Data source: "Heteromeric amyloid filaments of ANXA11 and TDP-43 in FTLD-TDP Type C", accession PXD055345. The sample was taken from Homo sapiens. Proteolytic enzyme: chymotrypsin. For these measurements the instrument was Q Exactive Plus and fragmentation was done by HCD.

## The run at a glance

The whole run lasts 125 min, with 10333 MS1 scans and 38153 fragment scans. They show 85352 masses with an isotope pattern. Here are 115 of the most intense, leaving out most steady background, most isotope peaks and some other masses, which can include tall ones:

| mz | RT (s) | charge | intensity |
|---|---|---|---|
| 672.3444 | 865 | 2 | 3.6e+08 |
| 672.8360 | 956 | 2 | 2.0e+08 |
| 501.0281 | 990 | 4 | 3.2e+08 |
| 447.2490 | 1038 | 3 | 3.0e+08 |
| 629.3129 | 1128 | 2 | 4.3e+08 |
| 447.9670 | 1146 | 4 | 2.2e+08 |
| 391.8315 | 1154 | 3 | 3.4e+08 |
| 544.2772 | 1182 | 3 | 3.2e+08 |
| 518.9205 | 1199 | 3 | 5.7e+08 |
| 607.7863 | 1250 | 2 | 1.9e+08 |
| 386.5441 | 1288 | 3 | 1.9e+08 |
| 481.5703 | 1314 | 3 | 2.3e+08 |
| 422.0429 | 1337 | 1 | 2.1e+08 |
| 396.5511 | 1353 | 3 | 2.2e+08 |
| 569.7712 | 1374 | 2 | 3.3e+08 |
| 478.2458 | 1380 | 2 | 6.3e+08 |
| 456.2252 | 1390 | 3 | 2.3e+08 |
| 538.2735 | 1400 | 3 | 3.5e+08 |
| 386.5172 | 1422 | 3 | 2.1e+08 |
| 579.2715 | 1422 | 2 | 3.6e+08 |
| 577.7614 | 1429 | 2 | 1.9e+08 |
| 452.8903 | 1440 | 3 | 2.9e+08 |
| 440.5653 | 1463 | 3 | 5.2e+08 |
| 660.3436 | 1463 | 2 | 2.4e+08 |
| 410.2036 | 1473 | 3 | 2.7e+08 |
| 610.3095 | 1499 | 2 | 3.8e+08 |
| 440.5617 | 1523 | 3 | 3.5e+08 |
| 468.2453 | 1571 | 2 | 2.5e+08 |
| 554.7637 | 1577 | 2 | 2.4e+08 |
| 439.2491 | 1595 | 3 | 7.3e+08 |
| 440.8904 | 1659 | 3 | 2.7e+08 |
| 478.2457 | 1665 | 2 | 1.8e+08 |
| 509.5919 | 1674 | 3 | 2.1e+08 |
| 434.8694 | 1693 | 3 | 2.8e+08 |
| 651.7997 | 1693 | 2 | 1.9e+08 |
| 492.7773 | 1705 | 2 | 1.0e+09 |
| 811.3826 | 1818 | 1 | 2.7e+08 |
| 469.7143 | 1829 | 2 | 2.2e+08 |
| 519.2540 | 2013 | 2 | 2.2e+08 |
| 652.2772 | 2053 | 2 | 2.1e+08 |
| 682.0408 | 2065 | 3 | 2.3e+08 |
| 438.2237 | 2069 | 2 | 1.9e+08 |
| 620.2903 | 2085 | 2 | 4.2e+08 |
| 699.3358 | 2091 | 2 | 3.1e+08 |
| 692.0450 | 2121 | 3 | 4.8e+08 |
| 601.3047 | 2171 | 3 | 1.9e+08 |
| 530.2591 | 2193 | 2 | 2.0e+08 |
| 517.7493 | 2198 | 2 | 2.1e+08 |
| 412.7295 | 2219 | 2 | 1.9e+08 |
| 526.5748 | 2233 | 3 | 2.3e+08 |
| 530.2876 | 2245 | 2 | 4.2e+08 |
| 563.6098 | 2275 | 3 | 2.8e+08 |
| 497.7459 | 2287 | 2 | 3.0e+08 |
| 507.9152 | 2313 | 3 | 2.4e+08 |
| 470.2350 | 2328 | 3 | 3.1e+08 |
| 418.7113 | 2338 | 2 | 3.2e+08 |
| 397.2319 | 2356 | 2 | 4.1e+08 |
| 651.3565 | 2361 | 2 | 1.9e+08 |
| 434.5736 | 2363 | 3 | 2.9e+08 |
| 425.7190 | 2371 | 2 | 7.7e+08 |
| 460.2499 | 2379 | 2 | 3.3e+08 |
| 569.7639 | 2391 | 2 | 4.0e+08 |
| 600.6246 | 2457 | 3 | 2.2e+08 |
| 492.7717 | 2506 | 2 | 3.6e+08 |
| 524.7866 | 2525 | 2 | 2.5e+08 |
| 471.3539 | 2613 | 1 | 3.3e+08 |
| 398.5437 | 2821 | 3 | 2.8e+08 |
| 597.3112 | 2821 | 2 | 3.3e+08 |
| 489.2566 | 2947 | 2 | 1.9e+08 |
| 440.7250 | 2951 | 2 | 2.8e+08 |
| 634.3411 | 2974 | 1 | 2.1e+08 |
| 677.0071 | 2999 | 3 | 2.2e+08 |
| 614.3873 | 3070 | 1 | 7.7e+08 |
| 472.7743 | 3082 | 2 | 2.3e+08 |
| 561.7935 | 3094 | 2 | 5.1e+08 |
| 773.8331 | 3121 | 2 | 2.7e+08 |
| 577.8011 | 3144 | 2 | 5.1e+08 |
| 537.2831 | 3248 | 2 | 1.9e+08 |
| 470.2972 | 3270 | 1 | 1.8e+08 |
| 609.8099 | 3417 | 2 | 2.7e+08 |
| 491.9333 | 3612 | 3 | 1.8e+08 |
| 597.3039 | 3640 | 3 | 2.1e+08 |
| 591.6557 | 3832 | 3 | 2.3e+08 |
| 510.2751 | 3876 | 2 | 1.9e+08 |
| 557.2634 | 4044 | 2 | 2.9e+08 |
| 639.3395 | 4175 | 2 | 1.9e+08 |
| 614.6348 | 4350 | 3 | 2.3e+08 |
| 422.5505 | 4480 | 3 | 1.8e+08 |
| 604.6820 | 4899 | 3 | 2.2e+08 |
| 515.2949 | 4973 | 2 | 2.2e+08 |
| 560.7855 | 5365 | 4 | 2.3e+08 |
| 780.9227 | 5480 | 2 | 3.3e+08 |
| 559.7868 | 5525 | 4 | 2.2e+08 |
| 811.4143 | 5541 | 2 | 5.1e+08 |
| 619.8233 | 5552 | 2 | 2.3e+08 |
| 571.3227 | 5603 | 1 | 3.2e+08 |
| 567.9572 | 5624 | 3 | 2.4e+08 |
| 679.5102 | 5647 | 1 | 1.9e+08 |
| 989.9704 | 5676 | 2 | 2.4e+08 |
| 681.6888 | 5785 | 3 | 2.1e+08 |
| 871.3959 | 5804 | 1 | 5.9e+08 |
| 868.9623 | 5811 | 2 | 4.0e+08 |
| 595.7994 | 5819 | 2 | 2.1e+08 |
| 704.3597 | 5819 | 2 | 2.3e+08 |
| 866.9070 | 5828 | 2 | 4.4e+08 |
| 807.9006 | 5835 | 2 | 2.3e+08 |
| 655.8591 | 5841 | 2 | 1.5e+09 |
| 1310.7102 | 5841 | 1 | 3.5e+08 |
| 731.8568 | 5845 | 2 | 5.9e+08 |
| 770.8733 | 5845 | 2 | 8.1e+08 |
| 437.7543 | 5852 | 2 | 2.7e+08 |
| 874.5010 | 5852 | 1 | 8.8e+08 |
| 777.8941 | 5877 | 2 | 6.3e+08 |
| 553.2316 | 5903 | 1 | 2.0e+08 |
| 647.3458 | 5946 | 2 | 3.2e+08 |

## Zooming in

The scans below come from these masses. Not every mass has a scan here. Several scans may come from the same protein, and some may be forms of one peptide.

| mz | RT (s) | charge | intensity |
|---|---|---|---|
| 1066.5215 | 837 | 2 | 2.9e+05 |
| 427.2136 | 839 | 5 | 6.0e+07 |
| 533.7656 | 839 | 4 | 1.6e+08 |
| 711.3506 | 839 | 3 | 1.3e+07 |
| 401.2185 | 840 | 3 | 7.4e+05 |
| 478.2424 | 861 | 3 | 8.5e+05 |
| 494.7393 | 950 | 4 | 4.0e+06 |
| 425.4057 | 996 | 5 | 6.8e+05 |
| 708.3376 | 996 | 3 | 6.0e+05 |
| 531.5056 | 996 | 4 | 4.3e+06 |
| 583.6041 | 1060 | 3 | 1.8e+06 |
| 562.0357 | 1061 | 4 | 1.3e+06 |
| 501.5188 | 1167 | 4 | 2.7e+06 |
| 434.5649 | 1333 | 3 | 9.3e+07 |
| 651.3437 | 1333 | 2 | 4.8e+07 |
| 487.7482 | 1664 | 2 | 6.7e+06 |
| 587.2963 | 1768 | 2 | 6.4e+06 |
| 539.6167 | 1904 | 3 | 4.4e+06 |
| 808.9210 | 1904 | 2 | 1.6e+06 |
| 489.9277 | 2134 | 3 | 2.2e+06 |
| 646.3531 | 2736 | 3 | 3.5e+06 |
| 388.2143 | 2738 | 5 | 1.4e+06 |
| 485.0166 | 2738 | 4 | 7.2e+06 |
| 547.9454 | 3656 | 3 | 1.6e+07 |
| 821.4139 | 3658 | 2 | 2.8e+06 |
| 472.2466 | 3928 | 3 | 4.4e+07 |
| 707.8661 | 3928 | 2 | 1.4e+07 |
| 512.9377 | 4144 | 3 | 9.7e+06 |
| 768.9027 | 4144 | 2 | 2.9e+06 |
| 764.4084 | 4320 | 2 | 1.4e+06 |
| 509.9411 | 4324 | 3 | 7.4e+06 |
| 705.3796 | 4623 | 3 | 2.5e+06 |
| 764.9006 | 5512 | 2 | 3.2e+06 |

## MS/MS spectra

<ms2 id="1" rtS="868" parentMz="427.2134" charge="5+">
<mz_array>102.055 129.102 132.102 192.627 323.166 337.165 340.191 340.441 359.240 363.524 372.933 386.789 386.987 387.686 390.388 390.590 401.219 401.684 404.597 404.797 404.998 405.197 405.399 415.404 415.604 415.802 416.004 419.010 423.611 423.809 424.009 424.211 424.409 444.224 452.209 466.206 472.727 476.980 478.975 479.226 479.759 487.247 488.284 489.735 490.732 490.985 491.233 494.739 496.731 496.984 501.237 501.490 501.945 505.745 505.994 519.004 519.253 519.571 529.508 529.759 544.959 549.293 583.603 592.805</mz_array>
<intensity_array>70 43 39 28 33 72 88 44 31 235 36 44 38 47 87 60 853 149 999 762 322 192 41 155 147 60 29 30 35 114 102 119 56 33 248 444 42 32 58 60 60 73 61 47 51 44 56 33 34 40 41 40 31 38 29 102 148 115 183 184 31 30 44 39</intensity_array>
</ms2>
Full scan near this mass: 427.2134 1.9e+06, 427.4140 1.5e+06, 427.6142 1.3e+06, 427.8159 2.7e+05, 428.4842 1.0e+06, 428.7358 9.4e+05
Putative peptide: RARC[Carbamidomethyl]EEESRGREGAERAL (very likely)
Fragment assignments:
401.219,y11^3
466.206,b7^2
401.684,b6^2
424.211,precursor-NH3^5 2nd isotope
423.809,precursor-NH3^5
424.009,precursor-NH3^5 isotope
487.247,y13^3
337.165,b5^2
102.055,imm(E)
488.284,y4
479.759,y9^2
424.409,precursor-NH3^5 3rd isotope
583.603,y15^3
592.805,y11-NH3^2
132.102,y1
423.611,precursor-H2O^5
359.240,y3
549.293,y10-NH3^2
192.627,b3^2

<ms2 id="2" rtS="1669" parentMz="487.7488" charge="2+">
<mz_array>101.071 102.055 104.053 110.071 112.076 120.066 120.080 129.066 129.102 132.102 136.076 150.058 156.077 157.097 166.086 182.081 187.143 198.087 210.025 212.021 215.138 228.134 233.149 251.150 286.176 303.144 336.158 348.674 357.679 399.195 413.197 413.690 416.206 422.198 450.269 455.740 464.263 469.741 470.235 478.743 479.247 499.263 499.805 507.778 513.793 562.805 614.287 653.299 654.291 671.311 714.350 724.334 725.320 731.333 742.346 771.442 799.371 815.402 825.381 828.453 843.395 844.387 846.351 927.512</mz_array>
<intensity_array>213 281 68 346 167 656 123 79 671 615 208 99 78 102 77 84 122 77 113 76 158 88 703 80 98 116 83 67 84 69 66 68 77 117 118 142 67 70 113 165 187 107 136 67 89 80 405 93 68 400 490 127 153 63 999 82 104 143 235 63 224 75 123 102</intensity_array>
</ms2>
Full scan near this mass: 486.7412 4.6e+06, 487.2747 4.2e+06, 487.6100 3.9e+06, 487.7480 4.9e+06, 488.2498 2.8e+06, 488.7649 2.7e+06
Putative peptide: QRDVDGATL (near certain)
Fragment assignments:
742.346,b7
233.149,y2
132.102,y1
714.350,a7
614.287,b5
671.311,b6
825.381,b8-H2O
843.395,b8
101.071,a1
479.247,precursor-H2O^2 isotope
478.743,precursor-H2O^2
215.138,y2-H2O
725.320,b7-NH3
815.402,a8
724.334,b7-H2O
422.198,b8^2
499.263,b4
286.176,y3-H2O
653.299,b6-H2O
336.158,b6^2
129.066,internal GA
413.690,b8-NH3^2
413.197,b8-H2O^2

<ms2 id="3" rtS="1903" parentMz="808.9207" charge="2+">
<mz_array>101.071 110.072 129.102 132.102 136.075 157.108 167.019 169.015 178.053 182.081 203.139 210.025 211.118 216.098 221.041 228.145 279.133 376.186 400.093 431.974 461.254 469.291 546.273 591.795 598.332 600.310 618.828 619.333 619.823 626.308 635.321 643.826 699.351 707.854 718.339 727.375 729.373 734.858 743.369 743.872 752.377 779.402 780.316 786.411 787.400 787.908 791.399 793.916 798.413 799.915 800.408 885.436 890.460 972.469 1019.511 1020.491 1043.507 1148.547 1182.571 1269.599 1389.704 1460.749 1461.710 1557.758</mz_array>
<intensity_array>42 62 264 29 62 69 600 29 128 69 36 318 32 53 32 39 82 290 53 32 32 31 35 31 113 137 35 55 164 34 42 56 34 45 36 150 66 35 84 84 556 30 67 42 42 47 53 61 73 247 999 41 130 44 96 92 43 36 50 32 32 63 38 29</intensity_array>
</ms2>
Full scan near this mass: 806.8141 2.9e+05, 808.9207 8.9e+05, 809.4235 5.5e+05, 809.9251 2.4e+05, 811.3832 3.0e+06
Putative peptide: RAQLEEASSARSQAL (near certain)
Fragment assignments:
800.408,precursor-NH3^2
799.915,precursor-H2O^2
727.375,b6
600.310,b11^2
890.460,y9
598.332,b5
1019.511,y10
743.872,b14^2 isotope
743.369,b14^2
798.413,b7
1460.749,y14
643.826,b12^2
216.098,internal SQ
1182.571,b11-NH3
707.854,b13^2
972.469,b9
1043.507,b10
101.071,imm(Q)
635.321,b12-NH3^2
885.436,b8
228.145,b2
1148.547,y11
203.139,y2
734.858,b14-NH3^2
699.351,b13-NH3^2
1269.599,b12-NH3
211.118,b2-NH3
1389.704,y13
469.291,b4
591.795,b11-NH3^2
132.102,y1

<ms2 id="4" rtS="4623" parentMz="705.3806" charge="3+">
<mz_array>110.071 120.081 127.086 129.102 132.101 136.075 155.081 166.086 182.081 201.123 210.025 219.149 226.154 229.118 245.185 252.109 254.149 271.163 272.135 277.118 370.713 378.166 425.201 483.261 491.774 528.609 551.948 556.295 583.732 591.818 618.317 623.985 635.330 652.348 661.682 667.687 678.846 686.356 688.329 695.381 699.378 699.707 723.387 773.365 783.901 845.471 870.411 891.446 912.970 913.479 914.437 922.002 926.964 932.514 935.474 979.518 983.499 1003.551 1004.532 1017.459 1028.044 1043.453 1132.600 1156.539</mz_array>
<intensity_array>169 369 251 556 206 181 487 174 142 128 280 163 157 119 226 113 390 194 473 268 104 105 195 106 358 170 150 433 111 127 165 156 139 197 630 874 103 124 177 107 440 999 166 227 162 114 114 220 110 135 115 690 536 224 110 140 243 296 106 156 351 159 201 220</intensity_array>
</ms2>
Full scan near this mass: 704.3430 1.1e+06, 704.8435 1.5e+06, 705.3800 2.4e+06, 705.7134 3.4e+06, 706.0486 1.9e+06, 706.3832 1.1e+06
Putative peptide: RDLRAQLEEASSARSQALL (near certain)
Fragment assignments:
699.707,precursor-NH3^3
922.002,y17^2
926.964,b17-NH3^2
272.135,b2
699.378,precursor-H2O^3
556.295,b9^2
491.774,b8^2
1003.551,y10
983.499,b18-NH3^2
245.185,y2
932.514,y9
891.446,b16-NH3^2
132.101,y1
1132.600,y11
271.163,b4^2
723.387,b6-NH3
783.901,b14-NH3^2
979.518,y18^2
635.330,b11^2
201.123,internal DL-CO
591.818,b10^2
229.118,internal DL
935.474,b17^2
483.261,b8-NH3^2
370.713,b6^2
678.846,b12^2

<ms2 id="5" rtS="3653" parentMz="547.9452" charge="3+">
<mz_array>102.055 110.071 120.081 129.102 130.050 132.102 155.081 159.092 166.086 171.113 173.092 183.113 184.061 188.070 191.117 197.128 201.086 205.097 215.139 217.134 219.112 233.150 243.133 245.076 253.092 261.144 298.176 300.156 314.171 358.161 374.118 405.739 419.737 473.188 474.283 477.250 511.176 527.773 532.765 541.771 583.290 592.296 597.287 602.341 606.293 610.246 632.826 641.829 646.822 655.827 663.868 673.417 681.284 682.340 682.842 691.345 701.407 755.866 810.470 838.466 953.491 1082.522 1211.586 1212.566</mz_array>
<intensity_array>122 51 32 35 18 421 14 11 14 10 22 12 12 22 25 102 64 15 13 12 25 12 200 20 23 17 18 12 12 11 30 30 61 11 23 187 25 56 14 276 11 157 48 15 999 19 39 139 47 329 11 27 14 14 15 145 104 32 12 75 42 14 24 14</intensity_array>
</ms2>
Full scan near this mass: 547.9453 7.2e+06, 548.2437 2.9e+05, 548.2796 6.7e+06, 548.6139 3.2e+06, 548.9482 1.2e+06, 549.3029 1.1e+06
Putative peptide: AFVRQVHDEEVAEL (near certain)
Fragment assignments:
606.293,b10^2
132.102,y1
655.827,b11^2
541.771,b9^2
243.133,y2-H2O
477.250,b8^2
691.345,b12^2
102.055,imm(E)
701.407,b6
838.466,b7
201.086,internal AE
419.737,b7^2
110.071,imm(H)
597.287,b10-H2O^2
646.822,b11-H2O^2
953.491,b8
755.866,b13^2
120.081,imm(F)
374.118,internal DEE
673.417,a6
511.176,internal HDEE
191.117,a2
219.112,b2
1211.586,b10
474.283,b4
253.092,internal HD
173.092,internal AE-CO
245.076,internal DE
261.144,y2
602.341,b5
682.842,b12-H2O^2 isotope
532.765,b9-H2O^2
682.340,b12-H2O^2
810.470,a7
300.156,internal EVA
314.171,y3-H2O
473.188,internal DEEV
358.161,internal EEV
171.113,internal VA

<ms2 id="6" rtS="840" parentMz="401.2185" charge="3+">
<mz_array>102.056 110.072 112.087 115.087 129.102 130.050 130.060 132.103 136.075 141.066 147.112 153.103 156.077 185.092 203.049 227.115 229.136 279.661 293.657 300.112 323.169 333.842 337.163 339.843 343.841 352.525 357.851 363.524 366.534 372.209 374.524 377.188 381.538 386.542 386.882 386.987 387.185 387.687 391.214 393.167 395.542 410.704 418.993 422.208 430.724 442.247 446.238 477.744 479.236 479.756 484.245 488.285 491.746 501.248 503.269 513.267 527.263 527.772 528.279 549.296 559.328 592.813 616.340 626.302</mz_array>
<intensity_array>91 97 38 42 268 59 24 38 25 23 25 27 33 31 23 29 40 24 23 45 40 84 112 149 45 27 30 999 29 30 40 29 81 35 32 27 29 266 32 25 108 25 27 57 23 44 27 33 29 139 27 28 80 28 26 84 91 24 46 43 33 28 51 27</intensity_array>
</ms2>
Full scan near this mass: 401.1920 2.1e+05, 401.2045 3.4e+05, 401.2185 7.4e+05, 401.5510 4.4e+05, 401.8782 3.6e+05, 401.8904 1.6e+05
Against scan 1, the neutral mass is about 930.40 Da lighter. Recurring here: that scan's y1, y4 and y9^2.
Putative peptide: SRGREGAERAL (near certain)
Fragment assignments:
479.756,y9^2
395.542,precursor-NH3^3
102.056,imm(E)
527.263,b10-NH3^2
491.746,b9-NH3^2
422.208,b8^2
616.340,y6
442.247,y8-H2O^2
549.296,y10-NH3^2
229.136,b4^2
112.087,imm(R-NH3)
132.103,y1
559.328,y5
372.209,y10^3
227.115,b2-NH3
488.285,y4
626.302,b6-NH3
293.657,b5^2

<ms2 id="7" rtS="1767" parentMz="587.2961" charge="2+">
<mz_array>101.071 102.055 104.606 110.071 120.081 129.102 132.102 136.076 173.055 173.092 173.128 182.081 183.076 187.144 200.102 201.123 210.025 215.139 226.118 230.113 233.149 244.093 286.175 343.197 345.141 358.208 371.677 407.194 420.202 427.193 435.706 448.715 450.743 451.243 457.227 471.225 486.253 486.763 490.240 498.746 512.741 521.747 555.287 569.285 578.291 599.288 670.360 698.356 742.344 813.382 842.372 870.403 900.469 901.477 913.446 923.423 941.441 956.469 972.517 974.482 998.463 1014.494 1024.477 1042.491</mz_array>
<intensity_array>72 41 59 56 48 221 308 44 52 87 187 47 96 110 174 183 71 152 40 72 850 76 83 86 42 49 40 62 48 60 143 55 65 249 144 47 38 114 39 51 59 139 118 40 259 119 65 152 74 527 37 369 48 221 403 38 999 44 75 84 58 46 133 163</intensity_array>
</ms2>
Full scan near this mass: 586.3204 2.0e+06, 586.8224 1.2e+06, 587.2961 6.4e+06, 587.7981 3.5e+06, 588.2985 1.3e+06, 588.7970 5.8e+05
Against scan 2, this peptide measures about 199.09 Da heavier. The peaks in common include that scan's y1 and y2. Shifted by that mass, divided by the ion's charge: that scan's b4 to 698.356 (b6 here), b5 to 813.382 (b7 here), b6 to 870.403 (b8 here), b6^2 to 435.706 (b8^2 here), b7 to 941.441 (b9 here).
Putative peptide: AQQRDVDGATL (near certain)
Fragment assignments:
941.441,b9
233.149,y2
813.382,b7
913.446,a9
870.403,b8
132.102,y1
578.291,precursor-H2O^2
200.102,b2
1042.491,b10
698.356,b6
215.139,y2-H2O
435.706,b8^2
521.747,b10^2
1024.477,b10-H2O
599.288,b5
183.076,b2-NH3
173.092,internal AT
343.197,y4-H2O
974.482,y9
286.175,y3-H2O
244.093,internal DGA
230.113,internal GAT
101.071,imm(Q)
670.360,a6
407.194,b7^2
427.193,b8-NH3^2
512.741,b10-H2O^2
173.055,internal DG
471.225,b9^2
1014.494,a10
956.469,y9-H2O
345.141,internal DGAT
923.423,b9-H2O

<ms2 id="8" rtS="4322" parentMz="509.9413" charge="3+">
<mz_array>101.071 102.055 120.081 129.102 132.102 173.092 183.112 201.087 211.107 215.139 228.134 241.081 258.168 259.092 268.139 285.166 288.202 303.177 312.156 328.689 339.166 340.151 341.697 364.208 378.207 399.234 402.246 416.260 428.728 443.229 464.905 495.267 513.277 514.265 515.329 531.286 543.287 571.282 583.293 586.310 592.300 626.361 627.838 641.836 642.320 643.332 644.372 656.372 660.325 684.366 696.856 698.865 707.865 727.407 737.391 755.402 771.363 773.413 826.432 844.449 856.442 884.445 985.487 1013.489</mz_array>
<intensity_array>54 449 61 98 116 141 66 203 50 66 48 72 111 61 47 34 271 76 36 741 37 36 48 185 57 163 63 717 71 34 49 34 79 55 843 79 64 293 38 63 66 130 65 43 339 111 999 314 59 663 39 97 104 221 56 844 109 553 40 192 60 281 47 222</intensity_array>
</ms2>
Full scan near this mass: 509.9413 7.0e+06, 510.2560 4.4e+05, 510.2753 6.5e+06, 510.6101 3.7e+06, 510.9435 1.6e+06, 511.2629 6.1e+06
Putative peptide: LERDGLAEEVQRL (near certain)
Fragment assignments:
644.372,y5
755.402,b7
515.329,y4
416.260,y3
684.366,b6
773.413,y6
102.055,imm(E)
656.372,a6
571.282,b5
884.445,b8
288.202,y2
1013.489,b9
727.407,a7
201.087,internal AE
844.449,y7
399.234,b3
173.092,internal AE-CO
626.361,y5-H2O
132.102,y1
258.168,y4^2
707.865,y12^2
698.865,b12^2
513.277,internal EVQR
241.081,internal EE-H2O
215.139,a2
543.287,a5
259.092,internal EE
378.207,b7^2
737.391,b7-H2O
514.265,b4
101.071,imm(Q)
228.134,internal VQ
985.487,a9
826.432,y7-H2O
285.166,internal QR

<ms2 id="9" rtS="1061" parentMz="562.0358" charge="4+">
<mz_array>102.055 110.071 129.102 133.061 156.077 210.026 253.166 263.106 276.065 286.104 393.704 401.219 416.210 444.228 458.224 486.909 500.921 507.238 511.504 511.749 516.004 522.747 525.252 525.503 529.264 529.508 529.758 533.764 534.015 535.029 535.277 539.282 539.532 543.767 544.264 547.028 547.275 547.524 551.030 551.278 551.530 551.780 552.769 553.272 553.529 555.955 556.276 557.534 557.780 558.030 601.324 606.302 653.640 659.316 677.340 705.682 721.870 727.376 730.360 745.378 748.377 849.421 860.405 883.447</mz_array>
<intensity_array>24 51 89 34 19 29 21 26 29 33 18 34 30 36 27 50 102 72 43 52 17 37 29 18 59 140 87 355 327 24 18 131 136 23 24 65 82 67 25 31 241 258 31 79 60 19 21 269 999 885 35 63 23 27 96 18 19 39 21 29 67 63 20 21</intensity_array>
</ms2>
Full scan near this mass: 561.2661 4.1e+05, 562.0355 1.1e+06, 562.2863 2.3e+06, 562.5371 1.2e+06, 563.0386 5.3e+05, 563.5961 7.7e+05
Against scan 1, the neutral mass is about 113.08 Da heavier. Shared peaks include that scan's y11^3. Shifted by that mass, divided by the ion's charge: that scan's b5^2 to 393.704 (b6^2 here), b6^2 to 458.224 (b7^2 here), b7^2 to 522.747 (b8^2 here).
Putative peptide: LRARC[Carbamidomethyl]EEESRGREGAERAL (very likely)
Fragment assignments:
557.780,precursor-NH3^4
558.030,precursor-NH3^4 isotope
533.764,y18^4
534.015,y18^4 isotope
557.534,precursor-H2O^4
500.921,b12^3
727.376,y7-H2O
522.747,b8^2
444.228,y12^3
601.324,y11^2
401.219,y11^3
745.378,y7
458.224,b7^2
659.316,y17^3
102.055,imm(E)
253.166,b2-NH3
730.360,y13^2
393.704,b6^2

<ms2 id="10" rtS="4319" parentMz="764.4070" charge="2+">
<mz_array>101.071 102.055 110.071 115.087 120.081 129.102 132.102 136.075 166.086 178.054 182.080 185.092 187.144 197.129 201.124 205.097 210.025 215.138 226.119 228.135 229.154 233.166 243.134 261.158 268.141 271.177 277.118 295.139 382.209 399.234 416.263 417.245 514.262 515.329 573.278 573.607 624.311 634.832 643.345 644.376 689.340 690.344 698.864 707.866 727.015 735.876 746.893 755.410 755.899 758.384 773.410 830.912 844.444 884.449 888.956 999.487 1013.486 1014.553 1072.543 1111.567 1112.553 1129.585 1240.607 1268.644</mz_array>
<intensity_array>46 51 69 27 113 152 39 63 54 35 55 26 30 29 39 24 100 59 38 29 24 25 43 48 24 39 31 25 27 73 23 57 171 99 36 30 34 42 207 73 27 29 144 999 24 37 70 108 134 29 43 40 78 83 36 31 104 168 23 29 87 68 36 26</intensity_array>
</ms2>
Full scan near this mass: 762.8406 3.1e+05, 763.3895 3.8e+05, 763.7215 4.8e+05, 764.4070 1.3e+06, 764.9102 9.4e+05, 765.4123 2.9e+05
The same neutral mass as scan 8, in a different charge state and at about the same time. The peaks in common include scan 8's b12^2, y1, y3, y4, y5, y6, y7 and y12^2.
Putative peptide: LERDGLAEEVQRL (near certain)
Fragment assignments:
707.866,y12^2
643.345,y11^2
514.262,b4
1014.553,y9
698.864,b12^2
755.899,precursor-NH3^2
755.410,b7
1013.486,b9
515.329,y4
1112.553,b10
884.449,b8
844.444,y7
644.376,y5
399.234,b3
1129.585,y10
215.138,a2
102.055,imm(E)
101.071,imm(Q)
243.134,b2
773.410,y6
634.832,y11-NH3^2
271.177,y2-NH3
132.102,y1
1240.607,b11
1111.567,y10-H2O
228.135,internal VQ
690.344,b12-NH3^2
382.209,b3-NH3
1268.644,y11-NH3
416.263,y3

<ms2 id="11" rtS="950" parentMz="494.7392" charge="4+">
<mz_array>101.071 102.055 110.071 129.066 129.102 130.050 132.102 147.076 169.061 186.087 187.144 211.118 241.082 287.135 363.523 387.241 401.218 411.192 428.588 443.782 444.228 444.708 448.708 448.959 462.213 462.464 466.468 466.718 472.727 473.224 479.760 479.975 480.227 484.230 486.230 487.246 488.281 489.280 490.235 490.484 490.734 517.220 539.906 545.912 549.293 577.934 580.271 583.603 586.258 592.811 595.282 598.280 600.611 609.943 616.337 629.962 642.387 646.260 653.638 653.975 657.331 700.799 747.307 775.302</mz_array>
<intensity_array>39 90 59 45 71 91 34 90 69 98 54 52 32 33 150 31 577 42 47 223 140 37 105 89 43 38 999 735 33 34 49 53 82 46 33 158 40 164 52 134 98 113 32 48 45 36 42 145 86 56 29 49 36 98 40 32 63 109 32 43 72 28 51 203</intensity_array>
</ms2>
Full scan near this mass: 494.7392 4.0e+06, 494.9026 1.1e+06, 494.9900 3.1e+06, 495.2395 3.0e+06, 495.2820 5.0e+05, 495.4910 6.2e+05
Compared with scan 1, this peptide measures about 156.10 Da lighter. The peaks in common include scan 1's y1, y4, y9^2, y11^3, y13^3 and y15^3.
Putative peptide: ARC[Carbamidomethyl]EEESRGREGAERAL (near certain)
Fragment assignments:
401.218,y11^3
775.302,b6
487.246,y13^3
583.603,y15^3
444.228,y12^3
490.484,precursor-NH3^4
517.220,b4
646.260,b5
490.734,precursor-NH3^4 isotope
102.055,imm(E)
657.331,y12-NH3^2
592.811,y11-NH3^2
490.235,precursor-H2O^4
211.118,b2-NH3
747.307,a6
479.760,y9^2
549.293,y10-NH3^2
411.192,b10^3
488.281,y4
616.337,y6
132.102,y1
539.906,b14^3
700.799,b12-NH3^2

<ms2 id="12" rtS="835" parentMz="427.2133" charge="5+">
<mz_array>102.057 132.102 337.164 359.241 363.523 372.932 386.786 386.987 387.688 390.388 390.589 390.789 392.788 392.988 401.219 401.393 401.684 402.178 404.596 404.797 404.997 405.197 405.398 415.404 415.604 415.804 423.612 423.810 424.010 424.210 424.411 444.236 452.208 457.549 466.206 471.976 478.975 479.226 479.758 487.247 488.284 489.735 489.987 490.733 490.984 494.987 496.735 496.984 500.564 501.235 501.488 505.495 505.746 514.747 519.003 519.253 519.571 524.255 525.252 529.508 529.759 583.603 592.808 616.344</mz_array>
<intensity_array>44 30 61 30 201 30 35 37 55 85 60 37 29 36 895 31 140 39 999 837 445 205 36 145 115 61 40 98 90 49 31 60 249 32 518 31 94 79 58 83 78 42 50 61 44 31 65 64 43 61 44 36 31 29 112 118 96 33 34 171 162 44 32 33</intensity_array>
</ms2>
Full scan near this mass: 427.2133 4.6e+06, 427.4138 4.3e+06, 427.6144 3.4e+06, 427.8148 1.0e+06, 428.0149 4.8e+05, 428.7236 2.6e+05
The same precursor as scan 1. Shared peaks include scan 1's b7^2, y1, y3, y4, y9^2, y11^3, y13^3 and y15^3.
Putative peptide: RARC[Carbamidomethyl]EEESRGREGAERAL (near certain)
Fragment assignments:
401.219,y11^3
466.206,b7^2
401.684,b6^2
423.810,precursor-NH3^5
424.010,precursor-NH3^5 isotope
487.247,y13^3
488.284,y4
337.164,b5^2
444.236,y12^3
479.758,y9^2
424.210,precursor-NH3^5 2nd isotope
102.057,imm(E)
583.603,y15^3
423.612,precursor-H2O^5
525.252,b13^3
616.344,y6
592.808,y11-NH3^2
424.411,precursor-NH3^5 3rd isotope
132.102,y1
359.241,y3

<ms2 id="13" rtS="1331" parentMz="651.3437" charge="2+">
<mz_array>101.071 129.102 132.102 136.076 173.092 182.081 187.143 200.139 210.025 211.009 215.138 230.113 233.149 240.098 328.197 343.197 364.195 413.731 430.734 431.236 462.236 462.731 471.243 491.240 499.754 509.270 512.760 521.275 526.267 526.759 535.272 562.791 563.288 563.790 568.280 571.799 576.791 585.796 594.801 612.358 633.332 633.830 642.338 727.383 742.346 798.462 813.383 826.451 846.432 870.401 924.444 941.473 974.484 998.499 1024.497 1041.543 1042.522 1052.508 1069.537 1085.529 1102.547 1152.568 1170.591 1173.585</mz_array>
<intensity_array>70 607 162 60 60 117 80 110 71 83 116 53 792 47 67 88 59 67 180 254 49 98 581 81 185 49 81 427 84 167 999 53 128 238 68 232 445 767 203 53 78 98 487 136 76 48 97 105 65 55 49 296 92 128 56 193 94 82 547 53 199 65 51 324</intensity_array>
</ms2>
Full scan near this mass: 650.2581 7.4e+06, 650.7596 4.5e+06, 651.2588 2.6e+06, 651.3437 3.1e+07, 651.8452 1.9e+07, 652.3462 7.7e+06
Compared with scan 7, this peptide measures about 128.10 Da heavier. Recurring here: scan 7's y1, y2 and y9. Moved by the same mass, divided by the ion's charge: that scan's b2 to 328.197 (b3 here), b5 to 727.383 (b6 here), b6 to 826.451 (b7 here), b7 to 941.473 (b8 here), b7^2 to 471.243 (b8^2 here).
Putative peptide: KAQQRDVDGATL (near certain)
Fragment assignments:
535.272,b10^2
233.149,y2
585.796,b11^2
471.243,b8^2
1069.537,b10
642.338,precursor-H2O^2
576.791,b11-H2O^2
1173.585,y11
941.473,b8
1102.547,y10
1041.543,a10
499.754,b9^2
526.759,b10-NH3^2
132.102,y1
727.383,b6
998.499,b9
215.138,y2-H2O
200.139,b2
826.451,b7
462.731,b8-NH3^2
974.484,y9
343.197,y4-H2O
526.267,b10-H2O^2
1052.508,b10-NH3
491.240,b9-NH3^2
101.071,imm(Q)
413.731,b7^2
328.197,b3
846.432,y8
1152.568,b11-H2O
173.092,internal AT
364.195,b6^2
230.113,internal GAT
612.358,b5
1085.529,y10-NH3
1170.591,b11
924.444,b8-NH3
462.236,b8-H2O^2
798.462,a7

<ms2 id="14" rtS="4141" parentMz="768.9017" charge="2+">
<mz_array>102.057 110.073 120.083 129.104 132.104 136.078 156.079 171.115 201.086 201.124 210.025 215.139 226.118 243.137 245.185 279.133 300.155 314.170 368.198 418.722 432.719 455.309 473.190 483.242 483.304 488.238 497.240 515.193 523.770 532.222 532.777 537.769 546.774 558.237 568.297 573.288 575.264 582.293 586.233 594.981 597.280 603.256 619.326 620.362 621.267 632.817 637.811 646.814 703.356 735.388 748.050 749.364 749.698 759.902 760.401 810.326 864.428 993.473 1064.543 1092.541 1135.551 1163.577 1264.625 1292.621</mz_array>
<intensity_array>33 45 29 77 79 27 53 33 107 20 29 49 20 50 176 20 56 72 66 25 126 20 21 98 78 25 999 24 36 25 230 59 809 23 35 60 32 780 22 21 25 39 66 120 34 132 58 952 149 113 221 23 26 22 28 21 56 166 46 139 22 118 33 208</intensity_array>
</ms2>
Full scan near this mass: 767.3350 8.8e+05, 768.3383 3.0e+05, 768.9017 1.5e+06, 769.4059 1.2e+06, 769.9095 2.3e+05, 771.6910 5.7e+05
Putative peptide: VRQVHDEEVAELL (near certain)
Fragment assignments:
497.240,b8^2
646.814,b11^2
546.774,b9^2
582.293,b10^2
1292.621,b11
245.185,y2
993.473,b8
703.356,b12^2
1092.541,b9
432.719,b7^2
620.362,b5
1163.577,b10
735.388,b6
201.086,internal AE
132.104,y1
483.304,b4
314.170,internal AEL
368.198,b6^2
573.288,b10-H2O^2
537.769,b9-H2O^2
637.811,b11-H2O^2
300.155,internal EVA
864.428,b7
1064.543,a9
110.073,imm(H)
1264.625,a11
760.401,precursor-H2O^2 isotope
488.238,b8-H2O^2
1135.551,y10-H2O
759.902,precursor-H2O^2
473.190,internal DEEV
455.309,a4

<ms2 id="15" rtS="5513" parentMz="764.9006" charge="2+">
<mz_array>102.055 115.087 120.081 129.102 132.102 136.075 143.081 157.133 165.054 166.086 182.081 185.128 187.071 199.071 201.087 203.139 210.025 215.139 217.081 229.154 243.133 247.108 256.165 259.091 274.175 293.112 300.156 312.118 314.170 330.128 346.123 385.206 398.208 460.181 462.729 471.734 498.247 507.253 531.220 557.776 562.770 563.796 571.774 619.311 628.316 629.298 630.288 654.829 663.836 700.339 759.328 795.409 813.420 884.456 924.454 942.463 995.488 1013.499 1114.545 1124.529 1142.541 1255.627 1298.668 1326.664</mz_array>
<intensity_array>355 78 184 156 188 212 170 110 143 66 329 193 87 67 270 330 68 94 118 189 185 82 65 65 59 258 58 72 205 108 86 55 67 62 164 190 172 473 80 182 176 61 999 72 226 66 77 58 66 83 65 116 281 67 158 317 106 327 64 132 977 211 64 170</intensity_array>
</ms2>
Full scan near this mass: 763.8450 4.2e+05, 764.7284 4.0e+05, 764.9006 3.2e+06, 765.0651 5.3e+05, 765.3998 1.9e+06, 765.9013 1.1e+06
Putative peptide: ETQNRALEAELAAL (near certain)
Fragment assignments:
571.774,b10^2
1142.541,b10
507.253,b9^2
102.055,a1
203.139,y2
1013.499,b9
942.463,b8
813.420,b7
201.087,internal EA
628.316,b11^2
1255.627,b11
314.170,internal ALE
185.128,y2-H2O
471.734,b8^2
132.102,y1
243.133,internal LE
562.770,b10-H2O^2
498.247,b9-H2O^2
143.081,internal AA
1326.664,b12
462.729,b8-H2O^2
924.454,b8-H2O
1124.529,b10-H2O
795.409,b7-H2O
330.128,internal EAE
995.488,b9-H2O
215.139,internal LE-CO
700.339,b6
115.087,internal AA-CO
619.311,b11-H2O^2
312.118,internal EAE-H2O
398.208,b7-H2O^2
663.836,b12^2
629.298,b5
256.165,y3-H2O
1298.668,a12
1114.545,a10
274.175,y3
654.829,b12-H2O^2
385.206,internal ALEA

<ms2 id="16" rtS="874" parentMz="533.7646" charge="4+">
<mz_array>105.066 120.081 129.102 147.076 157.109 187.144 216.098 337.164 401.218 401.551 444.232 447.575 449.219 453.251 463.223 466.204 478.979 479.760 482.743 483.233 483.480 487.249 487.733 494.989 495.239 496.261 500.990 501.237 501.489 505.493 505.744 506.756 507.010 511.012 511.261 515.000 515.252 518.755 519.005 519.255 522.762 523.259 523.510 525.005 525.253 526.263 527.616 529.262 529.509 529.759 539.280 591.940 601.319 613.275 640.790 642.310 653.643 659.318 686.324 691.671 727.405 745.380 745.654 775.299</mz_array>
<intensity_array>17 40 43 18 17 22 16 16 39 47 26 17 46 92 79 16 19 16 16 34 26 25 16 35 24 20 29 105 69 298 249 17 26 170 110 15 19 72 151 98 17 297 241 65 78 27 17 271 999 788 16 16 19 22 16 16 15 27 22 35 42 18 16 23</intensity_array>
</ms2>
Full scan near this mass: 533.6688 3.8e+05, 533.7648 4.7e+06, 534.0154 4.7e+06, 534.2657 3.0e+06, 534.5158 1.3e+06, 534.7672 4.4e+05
The same neutral mass as scan 12, at another charge. The peaks in common include that scan's b5^2, b7^2, b13^3, y9^2, y11^3, y12^3 and y13^3.
Putative peptide: RARC[Carbamidomethyl]EEESRGREGAERAL (very likely)
Fragment assignments:
529.509,precursor-NH3^4
529.759,precursor-NH3^4 isotope
529.262,precursor-H2O^4
463.223,b11^3
525.253,b13^3
401.551,y11^3 isotope
401.218,y11^3
659.318,y17^3
526.263,b4-H2O
444.232,y12^3
487.249,y13^3
601.319,y11^2
745.380,y7
479.760,y9^2
337.164,b5^2
591.940,b15^3
466.204,b7^2

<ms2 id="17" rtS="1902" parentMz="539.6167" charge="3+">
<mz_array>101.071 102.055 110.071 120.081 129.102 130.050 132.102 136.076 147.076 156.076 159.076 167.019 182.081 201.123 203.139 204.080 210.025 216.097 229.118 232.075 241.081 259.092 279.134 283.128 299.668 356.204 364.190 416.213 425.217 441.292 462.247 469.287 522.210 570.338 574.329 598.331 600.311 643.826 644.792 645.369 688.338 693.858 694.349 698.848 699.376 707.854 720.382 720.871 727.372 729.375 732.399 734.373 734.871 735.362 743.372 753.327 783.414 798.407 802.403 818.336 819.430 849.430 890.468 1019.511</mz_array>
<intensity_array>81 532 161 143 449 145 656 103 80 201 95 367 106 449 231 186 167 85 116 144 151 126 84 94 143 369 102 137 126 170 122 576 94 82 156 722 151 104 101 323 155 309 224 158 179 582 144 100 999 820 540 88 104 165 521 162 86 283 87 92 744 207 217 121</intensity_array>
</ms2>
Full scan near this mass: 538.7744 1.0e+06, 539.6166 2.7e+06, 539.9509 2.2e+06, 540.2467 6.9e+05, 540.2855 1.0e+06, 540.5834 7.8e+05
Same neutral mass as scan 3, in a different charge state and at about the same time. The peaks in common include scan 3's b11^2, b12^2, b13^2, b14^2, y1, y2, y9 and y10.
Putative peptide: RAQLEEASSARSQAL (near certain)
Fragment assignments:
727.372,b6
819.430,y8
598.331,b5
132.102,y1
707.854,b13^2
469.287,b4
732.399,y7
102.055,imm(E)
743.372,b14^2
356.204,b3
645.369,y6
798.407,b7
203.139,y2
890.468,y9
699.376,a6
441.292,a4
698.848,b13-H2O^2
574.329,y5
241.081,internal EE-H2O
600.311,b11^2
299.668,b5^2
259.092,internal EE
1019.511,y10
643.826,b12^2
734.871,b14-H2O^2 isotope
364.190,b6^2
159.076,internal AS
734.373,b14-H2O^2
802.403,y8-NH3
216.097,internal SQ
570.338,a5
101.071,imm(Q)

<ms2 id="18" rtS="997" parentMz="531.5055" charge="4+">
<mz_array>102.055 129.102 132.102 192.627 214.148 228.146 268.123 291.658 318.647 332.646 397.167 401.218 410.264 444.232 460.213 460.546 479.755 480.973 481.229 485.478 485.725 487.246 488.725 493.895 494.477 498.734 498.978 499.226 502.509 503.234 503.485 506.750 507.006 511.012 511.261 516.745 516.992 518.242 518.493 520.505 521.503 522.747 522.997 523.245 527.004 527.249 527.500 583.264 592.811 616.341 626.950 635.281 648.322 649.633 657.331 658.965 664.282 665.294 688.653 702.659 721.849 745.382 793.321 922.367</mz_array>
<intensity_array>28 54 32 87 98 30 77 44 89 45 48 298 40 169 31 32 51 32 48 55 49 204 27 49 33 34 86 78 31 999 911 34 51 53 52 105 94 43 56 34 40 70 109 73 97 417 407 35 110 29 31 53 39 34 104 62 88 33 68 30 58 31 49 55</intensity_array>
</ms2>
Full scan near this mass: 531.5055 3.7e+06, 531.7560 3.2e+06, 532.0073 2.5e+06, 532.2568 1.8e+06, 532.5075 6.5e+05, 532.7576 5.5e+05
Compared with scan 16, the neutral mass is about 9.04 Da lighter. The peaks in common include scan 16's y7, y9^2, y11^3, y12^3 and y13^3. Shifted by that mass, divided by the ion's charge: that scan's b5^2 to 332.646, b11^3 to 460.213.
Putative peptide: RARC[Trioxidation]EEESRGREGAERAL (very likely)
Fragment assignments:
527.249,precursor-NH3^4
527.500,precursor-NH3^4 isotope
401.218,y11^3
487.246,y13^3
444.232,y12^3
592.811,y11-NH3^2
657.331,y12-NH3^2
527.004,precursor-H2O^4
664.282,b5
192.627,b3^2
268.123,b4^2
721.849,y13-NH3^2
922.367,b7
479.755,y9^2
793.321,b6
397.167,b6^2
332.646,b5^2
132.102,y1
460.546,b11^3 isotope
460.213,b11^3
745.382,y7
228.146,b2
616.341,y6
102.055,imm(E)

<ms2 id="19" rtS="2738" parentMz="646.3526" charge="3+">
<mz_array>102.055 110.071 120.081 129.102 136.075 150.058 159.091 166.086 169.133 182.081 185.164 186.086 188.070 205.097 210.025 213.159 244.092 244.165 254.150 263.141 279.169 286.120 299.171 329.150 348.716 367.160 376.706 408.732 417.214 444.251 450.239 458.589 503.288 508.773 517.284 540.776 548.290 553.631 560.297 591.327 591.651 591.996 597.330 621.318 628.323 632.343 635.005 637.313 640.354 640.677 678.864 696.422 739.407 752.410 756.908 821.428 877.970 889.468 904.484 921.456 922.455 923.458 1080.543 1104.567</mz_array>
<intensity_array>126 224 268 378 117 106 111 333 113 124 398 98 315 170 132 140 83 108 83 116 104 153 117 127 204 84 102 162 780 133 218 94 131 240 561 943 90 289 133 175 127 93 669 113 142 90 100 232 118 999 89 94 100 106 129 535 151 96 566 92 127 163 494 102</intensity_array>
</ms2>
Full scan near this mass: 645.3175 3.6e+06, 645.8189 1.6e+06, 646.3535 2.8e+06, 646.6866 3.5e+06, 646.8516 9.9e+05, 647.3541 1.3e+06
Putative peptide: AALRQRHAEPSRVGELF (very likely)
Fragment assignments:
640.677,precursor-NH3^3
904.484,y8
517.284,b9^2
821.428,b15-NH3^2
166.086,y1
120.081,imm(F)
508.773,b9-NH3^2
110.071,imm(H)
348.716,b6^2
408.732,b7-NH3^2
877.970,b16-NH3^2
444.251,b8-NH3^2
756.908,b14-NH3^2
102.055,imm(E)
640.354,precursor-H2O^3
621.318,y11^2
279.169,y2
1104.567,y10
889.468,y15-NH3^2
696.422,b6
678.864,b12-NH3^2

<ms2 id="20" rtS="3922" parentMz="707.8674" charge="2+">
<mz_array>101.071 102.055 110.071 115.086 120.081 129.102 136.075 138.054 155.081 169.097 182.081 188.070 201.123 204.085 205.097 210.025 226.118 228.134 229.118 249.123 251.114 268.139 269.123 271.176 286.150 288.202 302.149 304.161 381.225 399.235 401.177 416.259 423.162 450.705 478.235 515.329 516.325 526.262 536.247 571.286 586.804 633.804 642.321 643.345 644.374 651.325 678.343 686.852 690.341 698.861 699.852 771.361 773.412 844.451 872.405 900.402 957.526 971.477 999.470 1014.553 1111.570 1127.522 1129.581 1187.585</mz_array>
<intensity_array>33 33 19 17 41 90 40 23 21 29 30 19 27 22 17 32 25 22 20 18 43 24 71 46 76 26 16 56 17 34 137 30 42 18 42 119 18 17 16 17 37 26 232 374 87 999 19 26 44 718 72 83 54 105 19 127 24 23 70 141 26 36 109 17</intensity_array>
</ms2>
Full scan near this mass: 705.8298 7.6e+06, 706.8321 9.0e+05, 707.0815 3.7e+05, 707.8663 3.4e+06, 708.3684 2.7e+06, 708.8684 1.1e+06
Compared with scan 10, the neutral mass is about 113.08 Da lighter. Recurring here: scan 10's y3, y4, y5, y6, y7, y9, y10 and y11^2. Moved by the same mass: that scan's b3 to 286.150 (b2 here), b4 to 401.177 (b3 here), b7 to 642.321 (b6 here), b8 to 771.361 (b7 here), b9 to 900.402 (b8 here).
Putative peptide: ERDGLAEEVQRL (near certain)
Fragment assignments:
698.861,precursor-H2O^2
643.345,y11^2
642.321,b6
1014.553,y9
401.177,b3
900.402,b8
515.329,y4
1129.581,y10
844.451,y7
644.374,y5
771.361,b7
286.150,b2
269.123,b2-NH3
999.470,b9
773.412,y6
271.176,y2-NH3
1127.522,b10
399.235,y3-NH3
101.071,imm(Q)
102.055,a1
416.259,y3
201.123,internal EV-CO
1111.570,y10-H2O
288.202,y2
633.804,b11-NH3^2
268.139,b2-H2O
957.526,y8
971.477,a9
228.134,internal VQ
229.118,internal EV
872.405,a8
450.705,b8^2
571.286,b5

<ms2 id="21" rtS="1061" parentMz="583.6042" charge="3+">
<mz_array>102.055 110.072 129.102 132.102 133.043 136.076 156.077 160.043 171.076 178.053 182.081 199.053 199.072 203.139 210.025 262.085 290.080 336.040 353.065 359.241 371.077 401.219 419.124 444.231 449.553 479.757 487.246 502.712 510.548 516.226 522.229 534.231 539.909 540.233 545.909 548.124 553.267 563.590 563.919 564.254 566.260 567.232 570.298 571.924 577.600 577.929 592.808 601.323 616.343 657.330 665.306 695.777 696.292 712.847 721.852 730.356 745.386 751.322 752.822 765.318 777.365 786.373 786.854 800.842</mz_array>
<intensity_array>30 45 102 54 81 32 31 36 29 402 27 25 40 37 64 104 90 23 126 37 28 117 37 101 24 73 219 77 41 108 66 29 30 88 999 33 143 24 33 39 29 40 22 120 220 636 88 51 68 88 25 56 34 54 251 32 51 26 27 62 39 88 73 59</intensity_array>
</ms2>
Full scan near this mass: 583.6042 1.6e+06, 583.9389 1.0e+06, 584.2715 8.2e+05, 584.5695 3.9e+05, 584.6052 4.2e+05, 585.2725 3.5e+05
Compared with scan 11, this peptide measures about 227.14 Da lighter. The peaks in common include scan 11's y1, y6, y9^2, y12^3 and y13^3. Moved by the same mass: that scan's b4 to 290.080 (b2 here), b5 to 419.124 (b3 here).
Putative peptide: C[Carbamidomethyl]EEESRGREGAERAL (near certain)
Fragment assignments:
577.929,precursor-NH3^3
721.852,y13-NH3^2
577.600,precursor-H2O^3
487.246,y13^3
262.085,a2
444.231,y12^3
290.080,b2
657.330,y12-NH3^2
592.808,y11-NH3^2
786.373,y14-NH3^2
133.043,a1
502.712,b8^2
479.757,y9^2
616.343,y6
765.318,b13-NH3^2
800.842,b14-NH3^2
695.777,b12^2
132.102,y1
745.386,y7
601.323,y11^2
567.232,b9^2
359.241,y3
419.124,b3
203.139,y2
730.356,y13^2
102.055,imm(E)

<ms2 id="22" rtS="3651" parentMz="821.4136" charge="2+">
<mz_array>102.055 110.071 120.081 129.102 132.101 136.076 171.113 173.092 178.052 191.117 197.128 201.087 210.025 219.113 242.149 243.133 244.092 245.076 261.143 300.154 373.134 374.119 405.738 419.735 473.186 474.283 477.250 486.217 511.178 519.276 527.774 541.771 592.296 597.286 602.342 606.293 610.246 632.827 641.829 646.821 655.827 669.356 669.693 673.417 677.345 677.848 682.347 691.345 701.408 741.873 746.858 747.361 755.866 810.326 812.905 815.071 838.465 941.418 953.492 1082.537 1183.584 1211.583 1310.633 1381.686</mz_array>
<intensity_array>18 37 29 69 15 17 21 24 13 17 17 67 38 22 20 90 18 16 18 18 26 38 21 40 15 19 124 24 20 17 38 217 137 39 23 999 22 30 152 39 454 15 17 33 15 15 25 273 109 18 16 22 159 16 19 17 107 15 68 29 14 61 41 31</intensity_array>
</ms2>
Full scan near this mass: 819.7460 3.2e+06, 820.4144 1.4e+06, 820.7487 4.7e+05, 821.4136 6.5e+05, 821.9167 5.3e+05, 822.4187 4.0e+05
The same neutral mass as scan 5, in a different charge state and at about the same time. Shared peaks include scan 5's b9^2, b10, b10^2, b11^2, b12^2, b13^2, y1 and y2.
Putative peptide: AFVRQVHDEEVAEL (near certain)
Fragment assignments:
606.293,b10^2
655.827,b11^2
691.345,b12^2
541.771,b9^2
755.866,b13^2
477.250,b8^2
701.408,b6
838.465,b7
243.133,y2-H2O
953.492,b8
201.087,internal AE
1211.583,b10
419.735,b7^2
597.286,b10-H2O^2
646.821,b11-H2O^2
374.119,internal DEE
110.071,imm(H)
673.417,a6
1381.686,b12
120.081,imm(F)
1082.537,b9
682.347,b12-H2O^2
173.092,internal AE-CO
602.342,b5
747.361,b13-H2O^2 isotope
219.113,b2
171.113,internal VA
511.178,internal HDEE
812.905,precursor-NH3^2
474.283,b4
300.154,internal EVA
102.055,imm(E)
261.143,y2
191.117,a2
245.076,internal DE
746.858,b13-H2O^2
941.418,y8
473.186,internal DEEV
132.101,y1
1183.584,a10

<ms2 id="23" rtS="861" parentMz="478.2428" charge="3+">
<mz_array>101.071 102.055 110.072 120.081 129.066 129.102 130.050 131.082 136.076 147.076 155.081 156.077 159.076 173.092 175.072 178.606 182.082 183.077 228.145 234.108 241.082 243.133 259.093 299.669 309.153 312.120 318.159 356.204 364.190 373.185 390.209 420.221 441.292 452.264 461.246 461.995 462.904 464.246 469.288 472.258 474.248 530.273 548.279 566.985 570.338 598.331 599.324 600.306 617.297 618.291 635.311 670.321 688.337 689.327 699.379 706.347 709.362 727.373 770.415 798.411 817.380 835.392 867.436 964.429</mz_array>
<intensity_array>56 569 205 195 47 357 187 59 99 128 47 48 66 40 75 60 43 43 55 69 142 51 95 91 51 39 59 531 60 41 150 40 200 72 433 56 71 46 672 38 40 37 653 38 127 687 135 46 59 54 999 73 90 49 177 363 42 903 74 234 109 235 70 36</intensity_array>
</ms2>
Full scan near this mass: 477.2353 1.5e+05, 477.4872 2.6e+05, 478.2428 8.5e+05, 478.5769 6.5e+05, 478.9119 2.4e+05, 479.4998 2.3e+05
Relative to scan 3, this peptide measures about 184.12 Da lighter. Recurring here: that scan's b2, b4, b5, b6, b7 and b11^2. Moved by the same mass: that scan's y9 to 706.347 (y7 here), y10 to 835.392 (y8 here), y11 to 964.429 (y9 here).
Putative peptide: RAQLEEASSARSQ (near certain)
Fragment assignments:
635.311,y6
727.373,b6
598.331,b5
469.288,b4
548.279,y5
102.055,imm(E)
356.204,b3
461.246,y4
706.347,y7
835.392,y8
798.411,b7
441.292,a4
130.050,y1-NH3
699.379,a6
390.209,y3
241.082,internal EE-H2O
147.076,y1
570.338,a5
817.380,y8-H2O
259.093,internal EE
299.669,b5^2
688.337,y7-H2O
175.072,internal SS
770.415,a7
452.264,b4-NH3
867.436,b8-H2O
234.108,y2
159.076,internal AS
364.190,b6^2
178.606,b3^2
617.297,y6-H2O
131.082,internal AS-CO
318.159,y6^2
101.071,imm(Q)
228.145,b2
243.133,internal LE
309.153,y6-H2O^2
689.327,y7-NH3
129.066,y1-H2O
600.306,b11^2
709.362,b6-H2O
373.185,y3-NH3
530.273,y5-H2O
964.429,y9

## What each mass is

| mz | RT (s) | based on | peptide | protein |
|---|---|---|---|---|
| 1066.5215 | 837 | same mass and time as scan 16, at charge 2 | RARC[Carbamidomethyl]EEESRGREGAERAL | INA |
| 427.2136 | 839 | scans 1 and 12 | RARC[Carbamidomethyl]EEESRGREGAERAL | INA |
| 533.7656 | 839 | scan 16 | RARC[Carbamidomethyl]EEESRGREGAERAL | INA |
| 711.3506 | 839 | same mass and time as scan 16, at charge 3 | RARC[Carbamidomethyl]EEESRGREGAERAL | INA |
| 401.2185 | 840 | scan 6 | SRGREGAERAL | INA |
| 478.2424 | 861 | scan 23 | RAQLEEASSARSQ | INA |
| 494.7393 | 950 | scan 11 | ARC[Carbamidomethyl]EEESRGREGAERAL | INA |
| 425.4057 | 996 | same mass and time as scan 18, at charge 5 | RARC[Trioxidation]EEESRGREGAERAL | INA |
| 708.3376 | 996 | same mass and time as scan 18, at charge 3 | RARC[Trioxidation]EEESRGREGAERAL | INA |
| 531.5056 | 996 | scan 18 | RARC[Trioxidation]EEESRGREGAERAL | INA |
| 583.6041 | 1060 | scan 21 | C[Carbamidomethyl]EEESRGREGAERAL | INA |
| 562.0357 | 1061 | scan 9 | LRARC[Carbamidomethyl]EEESRGREGAERAL | INA |
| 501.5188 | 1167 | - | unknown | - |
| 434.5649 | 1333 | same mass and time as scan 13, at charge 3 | KAQQRDVDGATL | INA |
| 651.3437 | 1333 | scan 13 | KAQQRDVDGATL | INA |
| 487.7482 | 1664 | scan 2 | QRDVDGATL | INA |
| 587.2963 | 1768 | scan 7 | AQQRDVDGATL | INA |
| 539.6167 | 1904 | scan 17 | RAQLEEASSARSQAL | INA |
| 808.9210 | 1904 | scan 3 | RAQLEEASSARSQAL | INA |
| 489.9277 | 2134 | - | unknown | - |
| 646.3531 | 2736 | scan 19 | AALRQRHAEPSRVGELF | INA |
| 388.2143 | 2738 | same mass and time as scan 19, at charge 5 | AALRQRHAEPSRVGELF | INA |
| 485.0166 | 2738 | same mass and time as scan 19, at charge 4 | AALRQRHAEPSRVGELF | INA |
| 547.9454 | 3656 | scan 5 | AFVRQVHDEEVAEL | INA |
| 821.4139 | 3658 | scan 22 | AFVRQVHDEEVAEL | INA |
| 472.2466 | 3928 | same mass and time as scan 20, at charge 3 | ERDGLAEEVQRL | INA |
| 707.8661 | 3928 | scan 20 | ERDGLAEEVQRL | INA |
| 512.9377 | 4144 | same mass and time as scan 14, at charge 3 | VRQVHDEEVAELL | INA |
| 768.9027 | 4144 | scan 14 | VRQVHDEEVAELL | INA |
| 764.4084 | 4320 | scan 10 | LERDGLAEEVQRL | INA |
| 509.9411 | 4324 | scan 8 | LERDGLAEEVQRL | INA |
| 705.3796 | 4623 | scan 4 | RDLRAQLEEASSARSQALL | INA |
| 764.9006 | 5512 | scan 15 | ETQNRALEAELAAL | INA |

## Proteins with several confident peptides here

- Scans 1, 2, 3, 4, 5, 6, 7, 8, 9, 10, 11, 12, 13, 14, 15, 16, 17, 18, 19, 20, 21, 22 and 23: 17 peptides of Alpha-internexin (INA, Q16352). These scans cover residues 116-143, 148-208 and 225-239 of its 499 residues.